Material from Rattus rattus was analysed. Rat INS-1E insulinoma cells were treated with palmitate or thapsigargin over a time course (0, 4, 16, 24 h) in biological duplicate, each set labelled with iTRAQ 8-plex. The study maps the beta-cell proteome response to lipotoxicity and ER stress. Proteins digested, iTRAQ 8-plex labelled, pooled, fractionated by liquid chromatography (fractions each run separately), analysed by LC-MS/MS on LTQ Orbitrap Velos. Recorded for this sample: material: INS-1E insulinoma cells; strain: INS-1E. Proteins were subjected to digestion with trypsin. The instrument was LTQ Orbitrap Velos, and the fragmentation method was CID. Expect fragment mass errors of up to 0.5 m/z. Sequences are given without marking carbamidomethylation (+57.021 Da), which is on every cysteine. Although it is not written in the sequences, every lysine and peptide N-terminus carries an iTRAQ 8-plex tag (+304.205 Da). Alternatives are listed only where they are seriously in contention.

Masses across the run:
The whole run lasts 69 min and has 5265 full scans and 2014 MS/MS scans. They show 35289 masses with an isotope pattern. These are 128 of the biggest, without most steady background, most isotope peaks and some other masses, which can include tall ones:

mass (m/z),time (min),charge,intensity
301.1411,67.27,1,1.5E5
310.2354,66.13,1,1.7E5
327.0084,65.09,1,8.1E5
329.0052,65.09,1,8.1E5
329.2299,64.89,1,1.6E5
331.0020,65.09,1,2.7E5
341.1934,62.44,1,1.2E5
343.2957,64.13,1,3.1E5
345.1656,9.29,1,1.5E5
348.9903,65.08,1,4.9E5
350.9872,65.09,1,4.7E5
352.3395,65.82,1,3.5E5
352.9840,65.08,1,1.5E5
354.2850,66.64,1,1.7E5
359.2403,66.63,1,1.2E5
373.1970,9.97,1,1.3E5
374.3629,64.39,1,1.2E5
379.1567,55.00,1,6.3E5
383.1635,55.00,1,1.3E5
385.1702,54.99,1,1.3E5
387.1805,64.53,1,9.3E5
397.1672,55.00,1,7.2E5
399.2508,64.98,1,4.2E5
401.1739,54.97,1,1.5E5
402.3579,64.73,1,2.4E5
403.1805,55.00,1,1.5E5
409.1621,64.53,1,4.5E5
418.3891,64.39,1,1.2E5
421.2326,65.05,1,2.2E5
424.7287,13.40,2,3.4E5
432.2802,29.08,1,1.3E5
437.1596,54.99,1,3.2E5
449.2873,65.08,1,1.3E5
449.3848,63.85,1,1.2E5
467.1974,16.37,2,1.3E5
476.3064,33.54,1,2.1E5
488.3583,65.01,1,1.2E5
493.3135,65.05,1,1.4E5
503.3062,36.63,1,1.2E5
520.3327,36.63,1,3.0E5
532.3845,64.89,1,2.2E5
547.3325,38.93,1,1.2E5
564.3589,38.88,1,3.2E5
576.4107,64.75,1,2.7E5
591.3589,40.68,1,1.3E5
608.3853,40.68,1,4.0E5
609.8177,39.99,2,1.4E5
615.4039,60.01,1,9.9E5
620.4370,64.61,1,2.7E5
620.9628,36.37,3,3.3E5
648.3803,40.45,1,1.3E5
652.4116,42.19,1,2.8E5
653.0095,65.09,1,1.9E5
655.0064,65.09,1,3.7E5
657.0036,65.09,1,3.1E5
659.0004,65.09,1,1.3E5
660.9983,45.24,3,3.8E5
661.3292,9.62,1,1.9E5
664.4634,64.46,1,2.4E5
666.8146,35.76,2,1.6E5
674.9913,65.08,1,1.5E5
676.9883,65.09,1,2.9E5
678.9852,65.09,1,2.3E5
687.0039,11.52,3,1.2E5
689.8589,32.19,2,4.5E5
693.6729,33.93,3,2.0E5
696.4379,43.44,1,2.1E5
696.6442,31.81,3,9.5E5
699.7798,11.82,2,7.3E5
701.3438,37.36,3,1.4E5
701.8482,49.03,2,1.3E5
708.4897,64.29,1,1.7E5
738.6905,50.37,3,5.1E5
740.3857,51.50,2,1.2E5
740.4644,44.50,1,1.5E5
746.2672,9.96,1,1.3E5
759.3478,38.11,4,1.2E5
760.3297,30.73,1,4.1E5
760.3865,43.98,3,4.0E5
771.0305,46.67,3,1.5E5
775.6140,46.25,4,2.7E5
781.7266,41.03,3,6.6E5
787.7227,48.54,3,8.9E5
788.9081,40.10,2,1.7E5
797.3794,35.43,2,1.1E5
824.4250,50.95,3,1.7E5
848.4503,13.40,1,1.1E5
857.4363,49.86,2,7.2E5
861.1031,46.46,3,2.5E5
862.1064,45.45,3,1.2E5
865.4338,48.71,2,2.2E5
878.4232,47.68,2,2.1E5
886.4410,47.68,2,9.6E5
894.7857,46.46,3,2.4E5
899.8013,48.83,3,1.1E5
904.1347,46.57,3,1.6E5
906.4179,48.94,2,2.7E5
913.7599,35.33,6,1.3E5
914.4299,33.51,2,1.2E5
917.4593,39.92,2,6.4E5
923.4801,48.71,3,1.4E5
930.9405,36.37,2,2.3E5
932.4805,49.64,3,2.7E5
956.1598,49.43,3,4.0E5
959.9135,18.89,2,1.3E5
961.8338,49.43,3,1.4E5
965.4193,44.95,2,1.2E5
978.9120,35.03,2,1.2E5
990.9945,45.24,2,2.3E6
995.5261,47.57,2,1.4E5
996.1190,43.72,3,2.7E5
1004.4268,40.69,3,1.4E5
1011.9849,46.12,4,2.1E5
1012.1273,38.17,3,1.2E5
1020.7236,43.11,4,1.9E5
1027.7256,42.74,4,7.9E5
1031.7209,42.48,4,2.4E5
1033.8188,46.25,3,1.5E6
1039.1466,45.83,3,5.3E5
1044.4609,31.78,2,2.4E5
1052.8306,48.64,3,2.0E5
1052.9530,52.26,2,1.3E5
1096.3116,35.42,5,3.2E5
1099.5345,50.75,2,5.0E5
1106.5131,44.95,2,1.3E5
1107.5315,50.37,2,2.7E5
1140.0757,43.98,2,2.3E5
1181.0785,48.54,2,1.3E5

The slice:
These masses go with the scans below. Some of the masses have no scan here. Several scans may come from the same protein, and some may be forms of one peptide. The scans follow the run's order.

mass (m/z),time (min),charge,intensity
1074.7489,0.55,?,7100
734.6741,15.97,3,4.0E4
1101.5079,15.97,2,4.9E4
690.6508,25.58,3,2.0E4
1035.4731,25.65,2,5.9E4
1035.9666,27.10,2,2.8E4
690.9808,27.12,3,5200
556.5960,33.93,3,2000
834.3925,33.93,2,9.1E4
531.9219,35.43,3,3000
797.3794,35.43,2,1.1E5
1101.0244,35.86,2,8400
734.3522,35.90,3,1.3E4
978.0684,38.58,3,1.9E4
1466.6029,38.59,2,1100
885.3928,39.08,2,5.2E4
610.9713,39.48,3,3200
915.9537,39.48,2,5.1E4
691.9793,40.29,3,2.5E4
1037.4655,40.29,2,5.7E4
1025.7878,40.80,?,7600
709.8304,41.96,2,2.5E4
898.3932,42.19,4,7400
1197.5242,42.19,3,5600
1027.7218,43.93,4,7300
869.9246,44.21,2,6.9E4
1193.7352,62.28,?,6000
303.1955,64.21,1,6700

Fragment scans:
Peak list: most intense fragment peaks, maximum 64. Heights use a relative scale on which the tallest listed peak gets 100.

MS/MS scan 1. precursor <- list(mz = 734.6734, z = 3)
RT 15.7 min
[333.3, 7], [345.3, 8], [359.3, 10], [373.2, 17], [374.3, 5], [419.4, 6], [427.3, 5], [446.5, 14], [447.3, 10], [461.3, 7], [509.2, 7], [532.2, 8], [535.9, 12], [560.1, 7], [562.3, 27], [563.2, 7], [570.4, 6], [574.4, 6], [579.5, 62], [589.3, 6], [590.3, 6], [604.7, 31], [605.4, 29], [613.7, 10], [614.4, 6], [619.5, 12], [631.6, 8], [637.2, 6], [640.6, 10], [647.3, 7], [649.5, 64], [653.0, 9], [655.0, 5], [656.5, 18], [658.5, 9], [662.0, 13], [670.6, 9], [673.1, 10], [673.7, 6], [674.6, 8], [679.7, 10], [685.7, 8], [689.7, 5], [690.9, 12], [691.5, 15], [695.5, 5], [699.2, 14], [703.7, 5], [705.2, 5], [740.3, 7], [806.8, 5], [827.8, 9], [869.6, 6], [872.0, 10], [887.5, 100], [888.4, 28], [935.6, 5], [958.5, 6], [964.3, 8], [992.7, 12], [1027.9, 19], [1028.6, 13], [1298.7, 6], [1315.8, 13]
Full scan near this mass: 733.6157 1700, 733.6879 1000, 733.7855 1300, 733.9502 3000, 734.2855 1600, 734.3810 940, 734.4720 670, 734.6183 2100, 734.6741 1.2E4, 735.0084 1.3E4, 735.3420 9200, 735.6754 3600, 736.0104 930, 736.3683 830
Interpretation: AADPPAENSSAPEAEQGGAE
Assignment confidence: 0.90
Other possibilities: -
Marked peaks: 333.3 y4, 419.4 a2, 461.3 y5, 535.9 b8^2, 562.3 b3, 563.2 b3 M+1, 579.5 b9^2, 649.5 b11-H2O^2, 658.5 b11^2, 887.5 y9, 888.4 y9 M+1, 935.6 b16^2, 958.5 y10, 992.7 b18^2, 1027.9 b19^2, 1298.7 b11-NH3, 1315.8 b11

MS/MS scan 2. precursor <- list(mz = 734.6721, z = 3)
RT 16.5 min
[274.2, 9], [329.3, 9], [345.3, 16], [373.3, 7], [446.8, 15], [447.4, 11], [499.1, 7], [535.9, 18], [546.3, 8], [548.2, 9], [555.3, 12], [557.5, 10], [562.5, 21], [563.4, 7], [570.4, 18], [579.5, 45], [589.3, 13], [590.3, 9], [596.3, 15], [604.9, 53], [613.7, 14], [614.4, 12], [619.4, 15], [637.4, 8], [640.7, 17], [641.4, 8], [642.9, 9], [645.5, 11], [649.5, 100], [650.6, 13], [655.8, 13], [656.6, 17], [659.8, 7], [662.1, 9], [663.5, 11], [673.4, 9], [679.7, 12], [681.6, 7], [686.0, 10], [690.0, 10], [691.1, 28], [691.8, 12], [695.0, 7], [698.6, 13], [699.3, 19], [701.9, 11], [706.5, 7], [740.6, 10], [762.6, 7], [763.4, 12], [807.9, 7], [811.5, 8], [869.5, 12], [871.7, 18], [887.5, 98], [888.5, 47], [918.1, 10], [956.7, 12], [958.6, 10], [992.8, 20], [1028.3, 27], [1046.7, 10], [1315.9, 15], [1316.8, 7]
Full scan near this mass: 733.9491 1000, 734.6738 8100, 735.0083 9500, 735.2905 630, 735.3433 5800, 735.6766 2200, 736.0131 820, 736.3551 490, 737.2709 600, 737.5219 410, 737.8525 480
The same precursor as scan 1. Shared peaks include that scan's b3, b9^2, b11, b18^2, b19^2, y9 and y10.
Interpretation: AADPPAENSSAPEAEQGGAE
Assignment confidence: 0.90
Other possibilities: -
Marked peaks: 447.4 b2, 562.5 b3, 563.4 b3 M+1, 579.5 b9^2, 641.4 b4-H2O, 649.5 b11-H2O^2, 762.6 b13-H2O^2, 869.5 y9-H2O or y18-H2O^2, 871.7 b15^2, 887.5 y9, 888.5 y9 M+1, 956.7 b7, 958.6 y10, 992.8 b18^2, 1028.3 b19^2, 1315.9 b11, 1316.8 b11 M+1

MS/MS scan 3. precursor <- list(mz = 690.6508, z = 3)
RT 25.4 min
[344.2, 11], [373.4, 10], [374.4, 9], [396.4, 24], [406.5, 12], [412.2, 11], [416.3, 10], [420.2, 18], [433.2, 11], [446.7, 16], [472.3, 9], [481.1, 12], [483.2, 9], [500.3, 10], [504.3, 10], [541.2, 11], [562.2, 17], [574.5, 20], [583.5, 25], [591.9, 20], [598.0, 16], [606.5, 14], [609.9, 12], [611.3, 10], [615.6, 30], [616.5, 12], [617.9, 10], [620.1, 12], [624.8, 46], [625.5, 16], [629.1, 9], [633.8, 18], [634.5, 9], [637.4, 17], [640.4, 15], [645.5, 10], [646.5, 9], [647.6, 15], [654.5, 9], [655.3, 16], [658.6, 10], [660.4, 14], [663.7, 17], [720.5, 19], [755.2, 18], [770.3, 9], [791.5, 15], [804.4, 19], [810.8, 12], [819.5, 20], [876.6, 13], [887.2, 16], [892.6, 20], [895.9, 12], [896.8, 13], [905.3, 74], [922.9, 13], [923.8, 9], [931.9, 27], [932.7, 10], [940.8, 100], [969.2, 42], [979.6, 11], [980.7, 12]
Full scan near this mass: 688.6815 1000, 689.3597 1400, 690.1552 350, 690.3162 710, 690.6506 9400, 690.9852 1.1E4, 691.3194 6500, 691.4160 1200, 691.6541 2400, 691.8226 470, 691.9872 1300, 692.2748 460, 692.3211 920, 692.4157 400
Interpretation: TAENATSGETLEENGAGD
Assignment confidence: 0.99
Other possibilities: -
Marked peaks: 433.2 y5, 562.2 y6, 583.5 b9^2, 624.8 b10-H2O^2, 720.5 b4, 755.2 b12^2, 791.5 b5, 804.4 y8, 819.5 b13^2, 876.6 b14^2, 892.6 b6, 905.3 y9 or b15^2, 940.8 b16^2, 969.2 b17^2, 979.6 b7

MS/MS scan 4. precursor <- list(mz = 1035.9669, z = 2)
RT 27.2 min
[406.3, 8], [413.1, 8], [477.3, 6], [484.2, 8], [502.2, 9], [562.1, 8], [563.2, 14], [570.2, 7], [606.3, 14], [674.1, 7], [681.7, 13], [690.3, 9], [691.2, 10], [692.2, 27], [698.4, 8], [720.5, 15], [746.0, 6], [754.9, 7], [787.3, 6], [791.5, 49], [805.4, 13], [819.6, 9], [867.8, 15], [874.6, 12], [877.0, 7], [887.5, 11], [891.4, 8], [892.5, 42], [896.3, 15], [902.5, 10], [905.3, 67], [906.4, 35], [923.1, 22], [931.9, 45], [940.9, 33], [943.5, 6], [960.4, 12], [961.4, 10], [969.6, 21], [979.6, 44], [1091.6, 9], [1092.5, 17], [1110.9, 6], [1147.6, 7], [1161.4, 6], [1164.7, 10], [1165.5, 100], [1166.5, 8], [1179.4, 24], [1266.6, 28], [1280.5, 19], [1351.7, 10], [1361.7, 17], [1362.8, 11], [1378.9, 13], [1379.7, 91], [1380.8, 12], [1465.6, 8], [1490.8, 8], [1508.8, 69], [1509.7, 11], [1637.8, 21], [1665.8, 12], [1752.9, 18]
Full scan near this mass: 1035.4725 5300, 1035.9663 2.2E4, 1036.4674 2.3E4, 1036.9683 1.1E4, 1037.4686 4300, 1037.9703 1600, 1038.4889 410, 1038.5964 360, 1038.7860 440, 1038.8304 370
Relative to scan 3, the neutral mass is about 0.99 Da heavier. Recurring here: that scan's b4, b5, b6 and b7.
Interpretation: TAENATSGETLEEN[+0.9840]GAGD
Assignment confidence: 0.99
Other possibilities: -
Marked peaks: 406.3 b1, 477.3 b2, 563.2 y6, 606.3 b3, 674.1 y7-H2O, 692.2 y7, 720.5 b4, 787.3 y8-H2O, 791.5 b5, 805.4 y8, 874.6 b6-H2O, 892.5 b6, 906.4 y9, 979.6 b7, 1092.5 y11, 1147.6 b9-H2O, 1161.4 y12-H2O, 1165.5 b9, 1166.5 b9 M+1, 1179.4 y12, 1266.6 b10, 1280.5 y13, 1351.7 y14 or a11, 1361.7 b11-H2O, 1362.8 b11-H2O M+1, 1379.7 b11, 1380.8 b11 M+1, 1465.6 y15, 1490.8 b12-H2O, 1508.8 b12, 1509.7 b12 M+1, 1637.8 b13, 1665.8 y17, 1752.9 b14

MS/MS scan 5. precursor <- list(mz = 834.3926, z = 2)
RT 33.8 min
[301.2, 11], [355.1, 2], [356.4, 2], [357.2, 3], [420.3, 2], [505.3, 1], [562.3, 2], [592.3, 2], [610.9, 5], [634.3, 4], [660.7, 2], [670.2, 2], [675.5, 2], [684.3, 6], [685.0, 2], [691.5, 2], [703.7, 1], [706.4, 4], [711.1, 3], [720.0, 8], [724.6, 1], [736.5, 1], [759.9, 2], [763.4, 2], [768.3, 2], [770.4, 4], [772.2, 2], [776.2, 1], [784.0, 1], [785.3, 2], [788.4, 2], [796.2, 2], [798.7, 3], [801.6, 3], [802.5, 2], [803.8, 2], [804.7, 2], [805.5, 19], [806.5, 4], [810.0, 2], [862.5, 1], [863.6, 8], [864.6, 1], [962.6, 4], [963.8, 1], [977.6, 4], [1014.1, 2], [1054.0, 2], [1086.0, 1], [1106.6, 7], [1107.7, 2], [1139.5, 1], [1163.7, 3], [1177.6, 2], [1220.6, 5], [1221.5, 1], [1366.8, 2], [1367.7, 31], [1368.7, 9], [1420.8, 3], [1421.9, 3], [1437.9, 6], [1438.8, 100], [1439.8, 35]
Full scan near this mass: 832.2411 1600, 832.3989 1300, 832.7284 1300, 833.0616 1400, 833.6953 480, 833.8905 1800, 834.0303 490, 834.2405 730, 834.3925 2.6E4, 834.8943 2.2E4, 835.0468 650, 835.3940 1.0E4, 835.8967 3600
Interpretation: DATNVGDEGGFAPN
Assignment confidence: 0.99
Other possibilities: -
Marked peaks: 301.2 y3, 562.3 y6, 706.4 b4, 805.5 b5, 863.6 y9, 864.6 y9 M+1, 962.6 y10, 977.6 b7, 1106.6 b8, 1107.7 b8 M+1, 1163.7 b9, 1220.6 b10, 1221.5 b10 M+1, 1367.7 b11, 1368.7 b11 M+1, 1420.8 b12-H2O, 1421.9 b12-NH3, 1438.8 b12, 1439.8 b12 M+1

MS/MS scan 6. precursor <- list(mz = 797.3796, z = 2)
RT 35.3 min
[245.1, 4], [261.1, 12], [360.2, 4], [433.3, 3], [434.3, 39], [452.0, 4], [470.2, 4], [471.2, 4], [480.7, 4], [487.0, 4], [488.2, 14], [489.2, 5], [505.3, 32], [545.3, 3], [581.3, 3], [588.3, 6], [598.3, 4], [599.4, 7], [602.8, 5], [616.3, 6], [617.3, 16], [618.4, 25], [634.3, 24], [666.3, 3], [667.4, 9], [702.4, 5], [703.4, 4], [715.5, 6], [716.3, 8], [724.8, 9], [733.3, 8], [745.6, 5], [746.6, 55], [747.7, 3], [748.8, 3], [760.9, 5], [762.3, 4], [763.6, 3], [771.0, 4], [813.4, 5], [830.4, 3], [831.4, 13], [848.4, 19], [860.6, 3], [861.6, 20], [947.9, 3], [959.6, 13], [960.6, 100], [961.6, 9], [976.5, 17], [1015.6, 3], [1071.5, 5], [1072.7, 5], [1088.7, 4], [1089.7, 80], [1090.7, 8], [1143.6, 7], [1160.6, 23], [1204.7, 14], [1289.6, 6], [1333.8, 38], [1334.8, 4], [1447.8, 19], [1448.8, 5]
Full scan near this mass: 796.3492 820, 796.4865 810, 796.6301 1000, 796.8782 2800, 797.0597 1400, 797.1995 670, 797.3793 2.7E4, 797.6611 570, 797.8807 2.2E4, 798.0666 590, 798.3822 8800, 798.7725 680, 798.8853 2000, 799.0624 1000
Interpretation: EALQDVEDENQ
Assignment confidence: 0.99
Other possibilities: -
Marked peaks: 261.1 y2, 434.3 b1, 488.2 y4-NH3, 489.2 y4-NH3 M+1, 505.3 y4, 616.3 y5-H2O, 617.3 y5-NH3, 618.4 b3, 634.3 y5, 715.5 y6-H2O, 716.3 y6-NH3, 733.3 y6, 746.6 b4, 747.7 b4 M+1, 830.4 y7-H2O, 831.4 y7-NH3, 848.4 y7, 861.6 b5, 960.6 b6, 961.6 b6 M+1, 976.5 y8, 1071.5 y9-H2O, 1089.7 b7 or y9, 1143.6 y10-NH3, 1160.6 y10, 1204.7 b8, 1333.8 b9, 1334.8 b9 M+1, 1447.8 b10, 1448.8 b10 M+1

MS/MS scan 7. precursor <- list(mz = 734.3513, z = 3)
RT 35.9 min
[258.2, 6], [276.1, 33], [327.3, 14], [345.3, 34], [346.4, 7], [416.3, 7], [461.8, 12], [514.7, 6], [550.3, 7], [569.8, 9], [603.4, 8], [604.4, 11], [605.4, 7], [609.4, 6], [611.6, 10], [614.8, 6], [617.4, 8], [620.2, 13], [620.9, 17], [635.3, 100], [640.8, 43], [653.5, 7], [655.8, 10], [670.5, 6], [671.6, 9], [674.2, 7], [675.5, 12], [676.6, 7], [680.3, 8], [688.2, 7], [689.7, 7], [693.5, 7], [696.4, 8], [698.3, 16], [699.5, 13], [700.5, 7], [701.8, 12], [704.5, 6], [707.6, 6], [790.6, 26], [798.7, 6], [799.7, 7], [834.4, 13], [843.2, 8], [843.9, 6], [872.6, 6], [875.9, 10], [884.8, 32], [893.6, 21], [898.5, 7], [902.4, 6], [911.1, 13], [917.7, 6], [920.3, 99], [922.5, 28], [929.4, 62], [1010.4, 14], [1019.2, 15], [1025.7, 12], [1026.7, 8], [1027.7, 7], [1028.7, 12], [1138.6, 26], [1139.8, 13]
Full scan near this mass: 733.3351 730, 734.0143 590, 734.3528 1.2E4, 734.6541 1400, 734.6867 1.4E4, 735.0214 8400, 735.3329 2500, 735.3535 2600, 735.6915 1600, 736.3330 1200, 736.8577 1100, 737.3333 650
Interpretation: M[+15.9949]VTEDEITQTESTAPTQ
Assignment confidence: 0.90
Other possibilities: -
Marked peaks: 276.1 b2^2, 327.3 y3-H2O, 345.3 y3, 416.3 y4, 604.4 y6, 611.6 b8-H2O^2, 675.5 b9-H2O^2, 790.6 b11-H2O^2, 799.7 b11^2, 834.4 y8, 843.2 b12^2, 884.8 b13-H2O^2, 893.6 b13^2, 920.3 b14-H2O^2, 929.4 b14^2, 1019.2 b16-H2O^2, 1025.7 b6, 1026.7 b6 M+1, 1138.6 b7, 1139.8 b7 M+1

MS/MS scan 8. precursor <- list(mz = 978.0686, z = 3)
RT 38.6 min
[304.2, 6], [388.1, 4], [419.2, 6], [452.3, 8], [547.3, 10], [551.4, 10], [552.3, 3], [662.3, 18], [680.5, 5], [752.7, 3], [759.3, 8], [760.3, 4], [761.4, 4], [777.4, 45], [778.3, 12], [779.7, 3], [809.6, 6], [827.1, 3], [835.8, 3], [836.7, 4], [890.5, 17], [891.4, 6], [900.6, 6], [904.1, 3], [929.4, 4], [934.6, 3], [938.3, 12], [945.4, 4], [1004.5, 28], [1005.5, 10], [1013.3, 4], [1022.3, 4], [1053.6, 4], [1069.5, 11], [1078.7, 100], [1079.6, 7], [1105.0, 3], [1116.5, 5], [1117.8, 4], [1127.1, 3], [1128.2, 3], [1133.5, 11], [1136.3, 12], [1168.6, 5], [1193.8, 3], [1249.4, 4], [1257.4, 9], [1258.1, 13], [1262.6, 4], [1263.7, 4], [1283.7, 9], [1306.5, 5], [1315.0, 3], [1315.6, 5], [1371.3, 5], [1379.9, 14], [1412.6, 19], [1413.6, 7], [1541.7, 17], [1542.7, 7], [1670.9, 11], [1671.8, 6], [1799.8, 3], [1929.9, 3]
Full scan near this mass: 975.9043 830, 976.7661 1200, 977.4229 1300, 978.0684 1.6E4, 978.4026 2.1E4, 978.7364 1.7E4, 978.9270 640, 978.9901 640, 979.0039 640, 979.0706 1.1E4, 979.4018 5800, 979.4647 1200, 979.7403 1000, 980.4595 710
Interpretation: FVEEEDDDEEEEENLDDQDER
Assignment confidence: 0.99
Other possibilities: -
Marked peaks: 304.2 y2, 419.2 y3, 452.3 b1, 547.3 y4, 551.4 b2, 552.3 b2 M+1, 662.3 y5, 680.5 b3, 759.3 y6-H2O, 777.4 y6, 778.3 y6 M+1, 809.6 b4, 835.8 b11^2, 890.5 y7, 900.6 b12^2, 1004.5 y8, 1005.5 y8 M+1, 1053.6 b6, 1069.5 b15-H2O^2, 1078.7 b15^2, 1116.5 y9-NH3, 1133.5 y9, 1136.3 b16^2, 1168.6 b7, 1193.8 b17^2, 1257.4 b18^2, 1262.6 y10, 1283.7 b8, 1379.9 b20^2, 1412.6 b9, 1413.6 b9 M+1, 1541.7 b10, 1542.7 b10 M+1, 1670.9 b11, 1671.8 b11 M+1, 1799.8 b12

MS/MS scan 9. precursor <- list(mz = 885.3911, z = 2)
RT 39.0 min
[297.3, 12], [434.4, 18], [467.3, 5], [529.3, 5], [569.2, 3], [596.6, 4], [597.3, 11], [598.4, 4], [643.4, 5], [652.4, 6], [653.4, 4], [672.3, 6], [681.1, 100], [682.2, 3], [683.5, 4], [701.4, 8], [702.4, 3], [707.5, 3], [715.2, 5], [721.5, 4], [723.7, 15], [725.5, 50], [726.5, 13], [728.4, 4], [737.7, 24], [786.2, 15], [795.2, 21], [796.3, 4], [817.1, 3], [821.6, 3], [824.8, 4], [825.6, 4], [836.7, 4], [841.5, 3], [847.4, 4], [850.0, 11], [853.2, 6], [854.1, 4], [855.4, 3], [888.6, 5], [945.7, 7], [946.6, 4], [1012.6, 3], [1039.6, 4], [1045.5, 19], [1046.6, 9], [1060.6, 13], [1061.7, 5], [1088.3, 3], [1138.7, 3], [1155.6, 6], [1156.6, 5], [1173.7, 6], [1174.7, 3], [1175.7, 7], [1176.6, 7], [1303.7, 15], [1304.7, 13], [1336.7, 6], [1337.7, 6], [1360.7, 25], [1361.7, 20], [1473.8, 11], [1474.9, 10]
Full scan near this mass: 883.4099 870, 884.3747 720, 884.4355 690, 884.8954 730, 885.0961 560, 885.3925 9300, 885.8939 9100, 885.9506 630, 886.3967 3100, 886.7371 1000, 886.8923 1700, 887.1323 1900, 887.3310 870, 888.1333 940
Interpretation: EYQYGDDQGIDY
Assignment confidence: 0.99
Other possibilities: -
Marked peaks: 297.3 y2, 434.4 b1, 467.3 y4, 597.3 b2, 598.4 b2 M+1, 707.5 b3-H2O, 725.5 b3, 726.5 b3 M+1, 888.6 b4, 945.7 b5, 946.6 b5 M+1, 1045.5 y9, 1046.6 y9 M+1, 1060.6 b6, 1061.7 b6 M+1, 1155.6 y10-H2O, 1173.7 y10, 1174.7 y10 M+1, 1175.7 b7, 1303.7 b8, 1304.7 b8 M+1, 1336.7 y11, 1360.7 b9, 1361.7 b9 M+1, 1473.8 b10, 1474.9 b10 M+1

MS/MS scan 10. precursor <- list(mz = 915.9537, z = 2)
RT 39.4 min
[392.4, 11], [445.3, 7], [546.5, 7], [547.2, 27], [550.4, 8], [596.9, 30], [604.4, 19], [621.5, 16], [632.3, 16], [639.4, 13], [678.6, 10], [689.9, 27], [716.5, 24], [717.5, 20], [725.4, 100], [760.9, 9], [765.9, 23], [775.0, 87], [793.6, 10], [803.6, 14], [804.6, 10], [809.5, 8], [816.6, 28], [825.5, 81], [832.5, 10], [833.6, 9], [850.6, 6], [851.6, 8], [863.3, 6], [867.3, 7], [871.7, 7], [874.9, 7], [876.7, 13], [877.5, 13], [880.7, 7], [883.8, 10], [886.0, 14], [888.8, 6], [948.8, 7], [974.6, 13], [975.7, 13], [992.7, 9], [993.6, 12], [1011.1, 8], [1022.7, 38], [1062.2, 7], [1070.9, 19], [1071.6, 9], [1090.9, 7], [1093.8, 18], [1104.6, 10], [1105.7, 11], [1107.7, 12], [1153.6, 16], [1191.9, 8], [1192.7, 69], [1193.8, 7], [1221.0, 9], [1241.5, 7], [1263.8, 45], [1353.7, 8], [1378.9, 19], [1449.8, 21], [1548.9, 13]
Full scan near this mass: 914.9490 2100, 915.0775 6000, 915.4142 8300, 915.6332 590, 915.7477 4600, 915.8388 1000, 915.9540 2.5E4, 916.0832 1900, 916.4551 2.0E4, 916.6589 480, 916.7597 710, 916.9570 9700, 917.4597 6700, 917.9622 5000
Interpretation: SGSAADTQAVADAVTY
Assignment confidence: 0.99
Other possibilities: -
Marked peaks: 392.4 b1, 550.4 y5-H2O, 621.5 y6-H2O, 639.4 y6, 678.6 b5, 793.6 b6, 809.5 y8, 876.7 b7-H2O, 1022.7 b8, 1093.8 b9, 1153.6 y11, 1192.7 b10, 1193.8 b10 M+1, 1263.8 b11, 1449.8 b13, 1548.9 b14

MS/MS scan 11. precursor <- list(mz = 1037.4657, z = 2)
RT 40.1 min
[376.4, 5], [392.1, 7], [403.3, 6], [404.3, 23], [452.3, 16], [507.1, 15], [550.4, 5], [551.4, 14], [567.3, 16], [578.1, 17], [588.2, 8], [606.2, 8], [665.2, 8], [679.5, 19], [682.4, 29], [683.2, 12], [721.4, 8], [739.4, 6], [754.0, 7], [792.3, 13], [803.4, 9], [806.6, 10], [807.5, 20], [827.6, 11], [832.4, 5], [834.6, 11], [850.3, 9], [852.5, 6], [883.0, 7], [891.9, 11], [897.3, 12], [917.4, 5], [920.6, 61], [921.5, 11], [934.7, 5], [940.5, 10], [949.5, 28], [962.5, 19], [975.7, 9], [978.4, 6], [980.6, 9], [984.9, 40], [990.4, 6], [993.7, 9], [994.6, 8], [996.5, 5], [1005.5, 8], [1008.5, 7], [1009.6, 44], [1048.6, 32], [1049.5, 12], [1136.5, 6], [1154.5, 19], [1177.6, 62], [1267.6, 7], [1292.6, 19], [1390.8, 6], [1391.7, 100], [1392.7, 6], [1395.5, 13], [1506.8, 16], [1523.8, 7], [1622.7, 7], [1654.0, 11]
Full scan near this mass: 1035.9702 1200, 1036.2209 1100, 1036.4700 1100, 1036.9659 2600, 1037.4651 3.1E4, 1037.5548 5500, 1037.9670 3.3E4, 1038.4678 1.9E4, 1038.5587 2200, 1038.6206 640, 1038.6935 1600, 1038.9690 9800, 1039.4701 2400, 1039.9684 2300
Interpretation: M[+15.9949]VQQLQEDVDM[+15.9949]EDAS
Assignment confidence: 0.99
Other possibilities: -
Marked peaks: 403.3 y4-H2O, 452.3 b1, 551.4 b2, 665.2 y6-H2O, 679.5 b3, 683.2 y6, 807.5 b4, 897.3 y8, 920.6 b5, 921.5 b5 M+1, 1008.5 y9-H2O, 1048.6 b6, 1049.5 b6 M+1, 1136.5 y10-H2O, 1154.5 y10, 1177.6 b7, 1267.6 y11, 1292.6 b8, 1391.7 b9, 1392.7 b9 M+1, 1395.5 y12, 1506.8 b10, 1523.8 y13, 1622.7 y14

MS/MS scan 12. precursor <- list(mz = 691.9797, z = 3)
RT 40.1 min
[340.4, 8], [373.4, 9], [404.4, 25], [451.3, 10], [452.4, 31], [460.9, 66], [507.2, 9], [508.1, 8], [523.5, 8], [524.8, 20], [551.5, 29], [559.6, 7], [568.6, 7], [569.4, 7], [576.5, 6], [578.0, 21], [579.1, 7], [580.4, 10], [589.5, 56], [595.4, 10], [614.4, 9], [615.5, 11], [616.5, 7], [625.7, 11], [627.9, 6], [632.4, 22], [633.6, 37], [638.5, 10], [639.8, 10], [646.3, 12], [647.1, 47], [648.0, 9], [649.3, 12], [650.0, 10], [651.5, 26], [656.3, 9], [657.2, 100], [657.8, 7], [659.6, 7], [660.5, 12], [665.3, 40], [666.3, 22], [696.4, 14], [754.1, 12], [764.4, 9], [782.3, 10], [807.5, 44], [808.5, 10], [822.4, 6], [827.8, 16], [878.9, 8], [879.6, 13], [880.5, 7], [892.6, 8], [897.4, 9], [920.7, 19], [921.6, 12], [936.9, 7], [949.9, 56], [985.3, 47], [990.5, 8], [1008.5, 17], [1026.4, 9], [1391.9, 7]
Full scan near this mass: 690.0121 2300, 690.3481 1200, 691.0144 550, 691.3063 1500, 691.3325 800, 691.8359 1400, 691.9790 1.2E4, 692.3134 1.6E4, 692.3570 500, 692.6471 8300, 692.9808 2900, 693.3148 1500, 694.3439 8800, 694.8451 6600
The same neutral mass as scan 11, at another charge and at about the same time. Shared peaks include scan 11's b1, b2, b4, b5, b9 and y8.
Interpretation: M[+15.9949]VQQLQEDVDM[+15.9949]EDAS
Assignment confidence: 0.99
Other possibilities: -
Marked peaks: 340.4 b3^2, 452.4 b1, 460.9 b5^2, 523.5 a2, 551.5 b2, 589.5 b7^2, 647.1 b8^2, 651.5 a3, 665.3 y6-H2O, 666.3 y6-H2O M+1, 696.4 b9^2, 754.1 b10^2, 782.3 y7, 807.5 b4, 808.5 b4 M+1, 827.8 b11^2, 897.4 y8, 920.7 b5, 921.6 b5 M+1, 949.9 b13^2, 985.3 b14^2, 1026.4 y9, 1391.9 b9

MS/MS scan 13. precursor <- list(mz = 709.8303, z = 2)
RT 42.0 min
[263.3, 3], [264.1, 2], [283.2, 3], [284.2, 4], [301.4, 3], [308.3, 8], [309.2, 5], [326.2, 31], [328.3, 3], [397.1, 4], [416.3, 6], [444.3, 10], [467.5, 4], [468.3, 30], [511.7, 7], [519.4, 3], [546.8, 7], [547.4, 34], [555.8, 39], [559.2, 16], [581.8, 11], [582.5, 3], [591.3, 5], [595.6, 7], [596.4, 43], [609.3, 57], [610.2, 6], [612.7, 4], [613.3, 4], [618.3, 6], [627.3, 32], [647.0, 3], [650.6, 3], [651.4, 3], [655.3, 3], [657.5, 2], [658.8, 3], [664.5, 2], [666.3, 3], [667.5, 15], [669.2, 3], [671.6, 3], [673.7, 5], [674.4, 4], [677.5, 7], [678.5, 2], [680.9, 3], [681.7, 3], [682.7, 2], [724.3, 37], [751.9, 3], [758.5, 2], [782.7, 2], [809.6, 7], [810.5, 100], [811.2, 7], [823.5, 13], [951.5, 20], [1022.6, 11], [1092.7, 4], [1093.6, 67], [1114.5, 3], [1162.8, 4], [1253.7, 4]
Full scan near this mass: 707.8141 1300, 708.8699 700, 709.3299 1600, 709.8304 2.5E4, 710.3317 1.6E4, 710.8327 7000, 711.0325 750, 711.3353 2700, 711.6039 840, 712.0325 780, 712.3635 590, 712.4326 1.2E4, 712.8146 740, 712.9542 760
Interpretation: YQVDPDACF
Assignment confidence: 0.99
Other possibilities: -
Marked peaks: 308.3 y2-H2O, 326.2 y2, 397.1 y3, 468.3 b1, 591.3 y5-H2O, 596.4 b2, 609.3 y5, 610.2 y5 M+1, 667.5 a3, 677.5 b3-H2O, 724.3 y6, 810.5 b4, 823.5 y7, 951.5 y8, 1022.6 b6, 1093.6 b7, 1253.7 b8

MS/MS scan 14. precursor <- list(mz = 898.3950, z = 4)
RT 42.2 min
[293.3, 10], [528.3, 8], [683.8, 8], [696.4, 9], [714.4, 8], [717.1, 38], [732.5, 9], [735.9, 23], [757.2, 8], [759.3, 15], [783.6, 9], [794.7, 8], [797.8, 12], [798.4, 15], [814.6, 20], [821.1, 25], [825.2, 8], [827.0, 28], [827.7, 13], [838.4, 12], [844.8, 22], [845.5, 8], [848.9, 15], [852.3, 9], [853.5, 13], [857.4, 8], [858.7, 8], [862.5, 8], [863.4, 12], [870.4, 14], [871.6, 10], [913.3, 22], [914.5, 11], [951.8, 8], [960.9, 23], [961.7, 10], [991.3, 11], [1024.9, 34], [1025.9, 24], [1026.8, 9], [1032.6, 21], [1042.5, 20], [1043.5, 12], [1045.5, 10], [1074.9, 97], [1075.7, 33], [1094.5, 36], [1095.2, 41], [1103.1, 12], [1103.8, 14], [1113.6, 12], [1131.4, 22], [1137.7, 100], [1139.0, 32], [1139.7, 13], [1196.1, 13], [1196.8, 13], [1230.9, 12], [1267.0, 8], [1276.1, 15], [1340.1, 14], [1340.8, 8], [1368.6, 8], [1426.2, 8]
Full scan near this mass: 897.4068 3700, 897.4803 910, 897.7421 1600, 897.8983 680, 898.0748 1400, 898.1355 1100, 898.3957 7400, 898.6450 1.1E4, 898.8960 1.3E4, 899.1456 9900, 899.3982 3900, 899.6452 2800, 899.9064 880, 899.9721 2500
Interpretation: EDM[+15.9949]AALEKDYEEVGADSAEGDDEGEEY
Assignment confidence: 0.99
Other possibilities: -
Marked peaks: 696.4 b3, 757.2 b8^2, 814.6 b9^2, 838.4 b5, 913.3 y8, 914.5 y8 M+1, 1024.9 b12^2, 1042.5 y9, 1043.5 y9 M+1, 1074.9 b13^2, 1103.1 b14^2, 1113.6 y10, 1139.0 b15^2, 1196.1 b16^2

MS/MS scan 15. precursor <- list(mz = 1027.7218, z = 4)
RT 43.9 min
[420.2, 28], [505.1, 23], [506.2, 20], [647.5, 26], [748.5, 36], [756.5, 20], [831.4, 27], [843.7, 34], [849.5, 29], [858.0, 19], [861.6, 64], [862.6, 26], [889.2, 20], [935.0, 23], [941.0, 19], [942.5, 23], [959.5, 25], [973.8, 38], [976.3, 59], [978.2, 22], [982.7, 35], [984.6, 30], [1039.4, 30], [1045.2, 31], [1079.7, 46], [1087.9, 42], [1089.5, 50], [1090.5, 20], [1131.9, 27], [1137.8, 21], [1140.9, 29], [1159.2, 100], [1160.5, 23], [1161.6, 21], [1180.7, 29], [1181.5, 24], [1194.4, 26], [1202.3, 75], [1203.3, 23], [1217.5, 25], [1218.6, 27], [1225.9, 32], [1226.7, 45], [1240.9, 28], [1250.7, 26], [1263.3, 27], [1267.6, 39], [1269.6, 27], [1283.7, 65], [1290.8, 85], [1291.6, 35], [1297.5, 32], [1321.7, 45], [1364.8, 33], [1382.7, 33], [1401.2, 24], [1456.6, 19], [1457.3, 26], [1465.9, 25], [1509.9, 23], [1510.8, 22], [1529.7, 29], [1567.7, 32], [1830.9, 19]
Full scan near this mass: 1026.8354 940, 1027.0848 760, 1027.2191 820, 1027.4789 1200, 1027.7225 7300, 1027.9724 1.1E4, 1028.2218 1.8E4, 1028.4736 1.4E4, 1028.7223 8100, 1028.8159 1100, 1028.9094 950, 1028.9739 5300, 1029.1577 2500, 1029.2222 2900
Interpretation: DNLTLW[+31.9898]TSDM[+15.9949]QGDGEEQNKEALQDVEDENQ
Assignment confidence: 0.85
Other possibilities: -
Marked peaks: 420.2 b1, 505.1 y4, 647.5 b3, 748.5 b4, 831.4 y7-NH3, 858.0 b12^2, 861.6 b5, 862.6 b5 M+1, 976.3 y8, 982.7 y14^2, 1079.7 b6, 1089.5 y9, 1090.5 y9 M+1, 1180.7 b7, 1194.4 b18^2, 1217.5 y19-NH3^2 or y19-H2O^2, 1225.9 y19^2, 1250.7 b8-NH3, 1267.6 b8, 1364.8 b9-H2O, 1382.7 b9, 1401.2 b19-H2O^2, 1465.9 b20-H2O^2, 1529.7 b10

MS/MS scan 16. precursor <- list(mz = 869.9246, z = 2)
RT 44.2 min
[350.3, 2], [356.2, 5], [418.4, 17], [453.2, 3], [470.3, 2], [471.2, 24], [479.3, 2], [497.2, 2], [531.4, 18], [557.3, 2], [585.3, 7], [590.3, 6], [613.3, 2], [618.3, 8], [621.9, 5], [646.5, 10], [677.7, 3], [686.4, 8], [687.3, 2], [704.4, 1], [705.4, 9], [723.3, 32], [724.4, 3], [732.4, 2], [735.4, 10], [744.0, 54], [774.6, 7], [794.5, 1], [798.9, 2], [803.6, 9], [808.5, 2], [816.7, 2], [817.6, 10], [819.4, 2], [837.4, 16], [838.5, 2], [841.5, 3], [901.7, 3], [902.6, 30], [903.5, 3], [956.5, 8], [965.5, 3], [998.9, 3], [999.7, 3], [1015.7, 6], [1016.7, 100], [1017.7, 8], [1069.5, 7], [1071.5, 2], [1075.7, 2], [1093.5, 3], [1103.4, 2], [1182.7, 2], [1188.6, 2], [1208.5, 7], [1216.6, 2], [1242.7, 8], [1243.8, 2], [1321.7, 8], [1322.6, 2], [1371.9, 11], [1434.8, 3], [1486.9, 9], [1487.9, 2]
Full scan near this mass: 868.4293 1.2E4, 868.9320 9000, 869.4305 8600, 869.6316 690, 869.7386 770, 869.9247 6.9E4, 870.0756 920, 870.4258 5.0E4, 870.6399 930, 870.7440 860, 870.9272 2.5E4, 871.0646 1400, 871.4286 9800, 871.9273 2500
Interpretation: LLDQQNPEEDFS
Assignment confidence: 0.99
Other possibilities: -
Marked peaks: 418.4 b1, 531.4 b2, 646.5 b3, 705.4 y6-H2O, 723.3 y6, 724.4 y6 M+1, 774.6 b4, 819.4 y7-H2O, 837.4 y7, 838.5 y7 M+1, 902.6 b5, 903.5 b5 M+1, 965.5 y8, 999.7 b6-NH3, 1016.7 b6, 1017.7 b6 M+1, 1093.5 y9, 1208.5 y10, 1242.7 b8, 1243.8 b8 M+1, 1321.7 y11, 1322.6 y11 M+1, 1371.9 b9, 1486.9 b10, 1487.9 b10 M+1

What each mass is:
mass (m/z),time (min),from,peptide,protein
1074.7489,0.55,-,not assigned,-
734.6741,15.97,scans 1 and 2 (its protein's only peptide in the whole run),AADPPAENSSAPEAEQGGAE,Ybx1 (rests on one peptide)
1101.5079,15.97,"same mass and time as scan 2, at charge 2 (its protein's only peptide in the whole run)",AADPPAENSSAPEAEQGGAE,Ybx1 (rests on one peptide)
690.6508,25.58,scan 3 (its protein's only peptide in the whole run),TAENATSGETLEENGAGD,Pa2g4 (rests on one peptide)
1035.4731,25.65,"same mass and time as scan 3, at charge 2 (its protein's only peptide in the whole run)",TAENATSGETLEENGAGD,Pa2g4 (rests on one peptide)
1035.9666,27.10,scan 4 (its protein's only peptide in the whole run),TAENATSGETLEEN[+0.9840]GAGD,Pa2g4 (rests on one peptide)
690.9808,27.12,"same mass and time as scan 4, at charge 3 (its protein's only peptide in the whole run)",TAENATSGETLEEN[+0.9840]GAGD,Pa2g4 (rests on one peptide)
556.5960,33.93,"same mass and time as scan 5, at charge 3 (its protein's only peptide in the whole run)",DATNVGDEGGFAPN,Eno1 (or a close relative) (rests on one peptide)
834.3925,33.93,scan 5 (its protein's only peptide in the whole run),DATNVGDEGGFAPN,Eno1 (or a close relative) (rests on one peptide)
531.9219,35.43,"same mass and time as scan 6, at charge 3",EALQDVEDENQ,Ywhae
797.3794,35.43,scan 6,EALQDVEDENQ,Ywhae
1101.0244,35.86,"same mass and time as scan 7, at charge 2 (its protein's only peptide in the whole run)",M[+15.9949]VTEDEITQTESTAPTQ,Mrpl39 (rests on one peptide)
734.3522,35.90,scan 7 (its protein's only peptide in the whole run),M[+15.9949]VTEDEITQTESTAPTQ,Mrpl39 (rests on one peptide)
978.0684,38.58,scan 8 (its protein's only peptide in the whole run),FVEEEDDDEEEEENLDDQDER,Supt6h (rests on one peptide)
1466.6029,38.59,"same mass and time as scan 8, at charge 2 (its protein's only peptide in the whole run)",FVEEEDDDEEEEENLDDQDER,Supt6h (rests on one peptide)
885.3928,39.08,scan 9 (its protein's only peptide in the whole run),EYQYGDDQGIDY,Cnn3 (rests on one peptide)
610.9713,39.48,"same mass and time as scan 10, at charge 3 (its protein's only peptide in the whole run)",SGSAADTQAVADAVTY,Psmb6 (rests on one peptide)
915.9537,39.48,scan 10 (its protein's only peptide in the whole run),SGSAADTQAVADAVTY,Psmb6 (rests on one peptide)
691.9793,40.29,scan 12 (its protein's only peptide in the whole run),M[+15.9949]VQQLQEDVDM[+15.9949]EDAS,Rsl24d1 (rests on one peptide)
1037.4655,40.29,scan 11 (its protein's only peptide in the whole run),M[+15.9949]VQQLQEDVDM[+15.9949]EDAS,Rsl24d1 (rests on one peptide)
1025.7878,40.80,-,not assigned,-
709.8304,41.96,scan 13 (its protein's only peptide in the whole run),YQVDPDACF,Vdac1 (rests on one peptide)
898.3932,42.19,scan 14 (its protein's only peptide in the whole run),EDM[+15.9949]AALEKDYEEVGADSAEGDDEGEEY,Tuba1c (rests on one peptide)
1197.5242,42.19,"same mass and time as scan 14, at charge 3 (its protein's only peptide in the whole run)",EDM[+15.9949]AALEKDYEEVGADSAEGDDEGEEY,Tuba1c (rests on one peptide)
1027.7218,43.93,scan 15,DNLTLW[+31.9898]TSDM[+15.9949]QGDGEEQNKEALQDVEDENQ,Ywhae
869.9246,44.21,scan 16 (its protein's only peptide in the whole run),LLDQQNPEEDFS,Crk (rests on one peptide)
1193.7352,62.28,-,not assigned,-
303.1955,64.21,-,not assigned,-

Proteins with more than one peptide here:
- Scans 6 and 15: 2 peptides of 14-3-3 protein epsilon (Ywhae, P62260, Rattus norvegicus). These scans cover residues 226-255 of its 255 residues.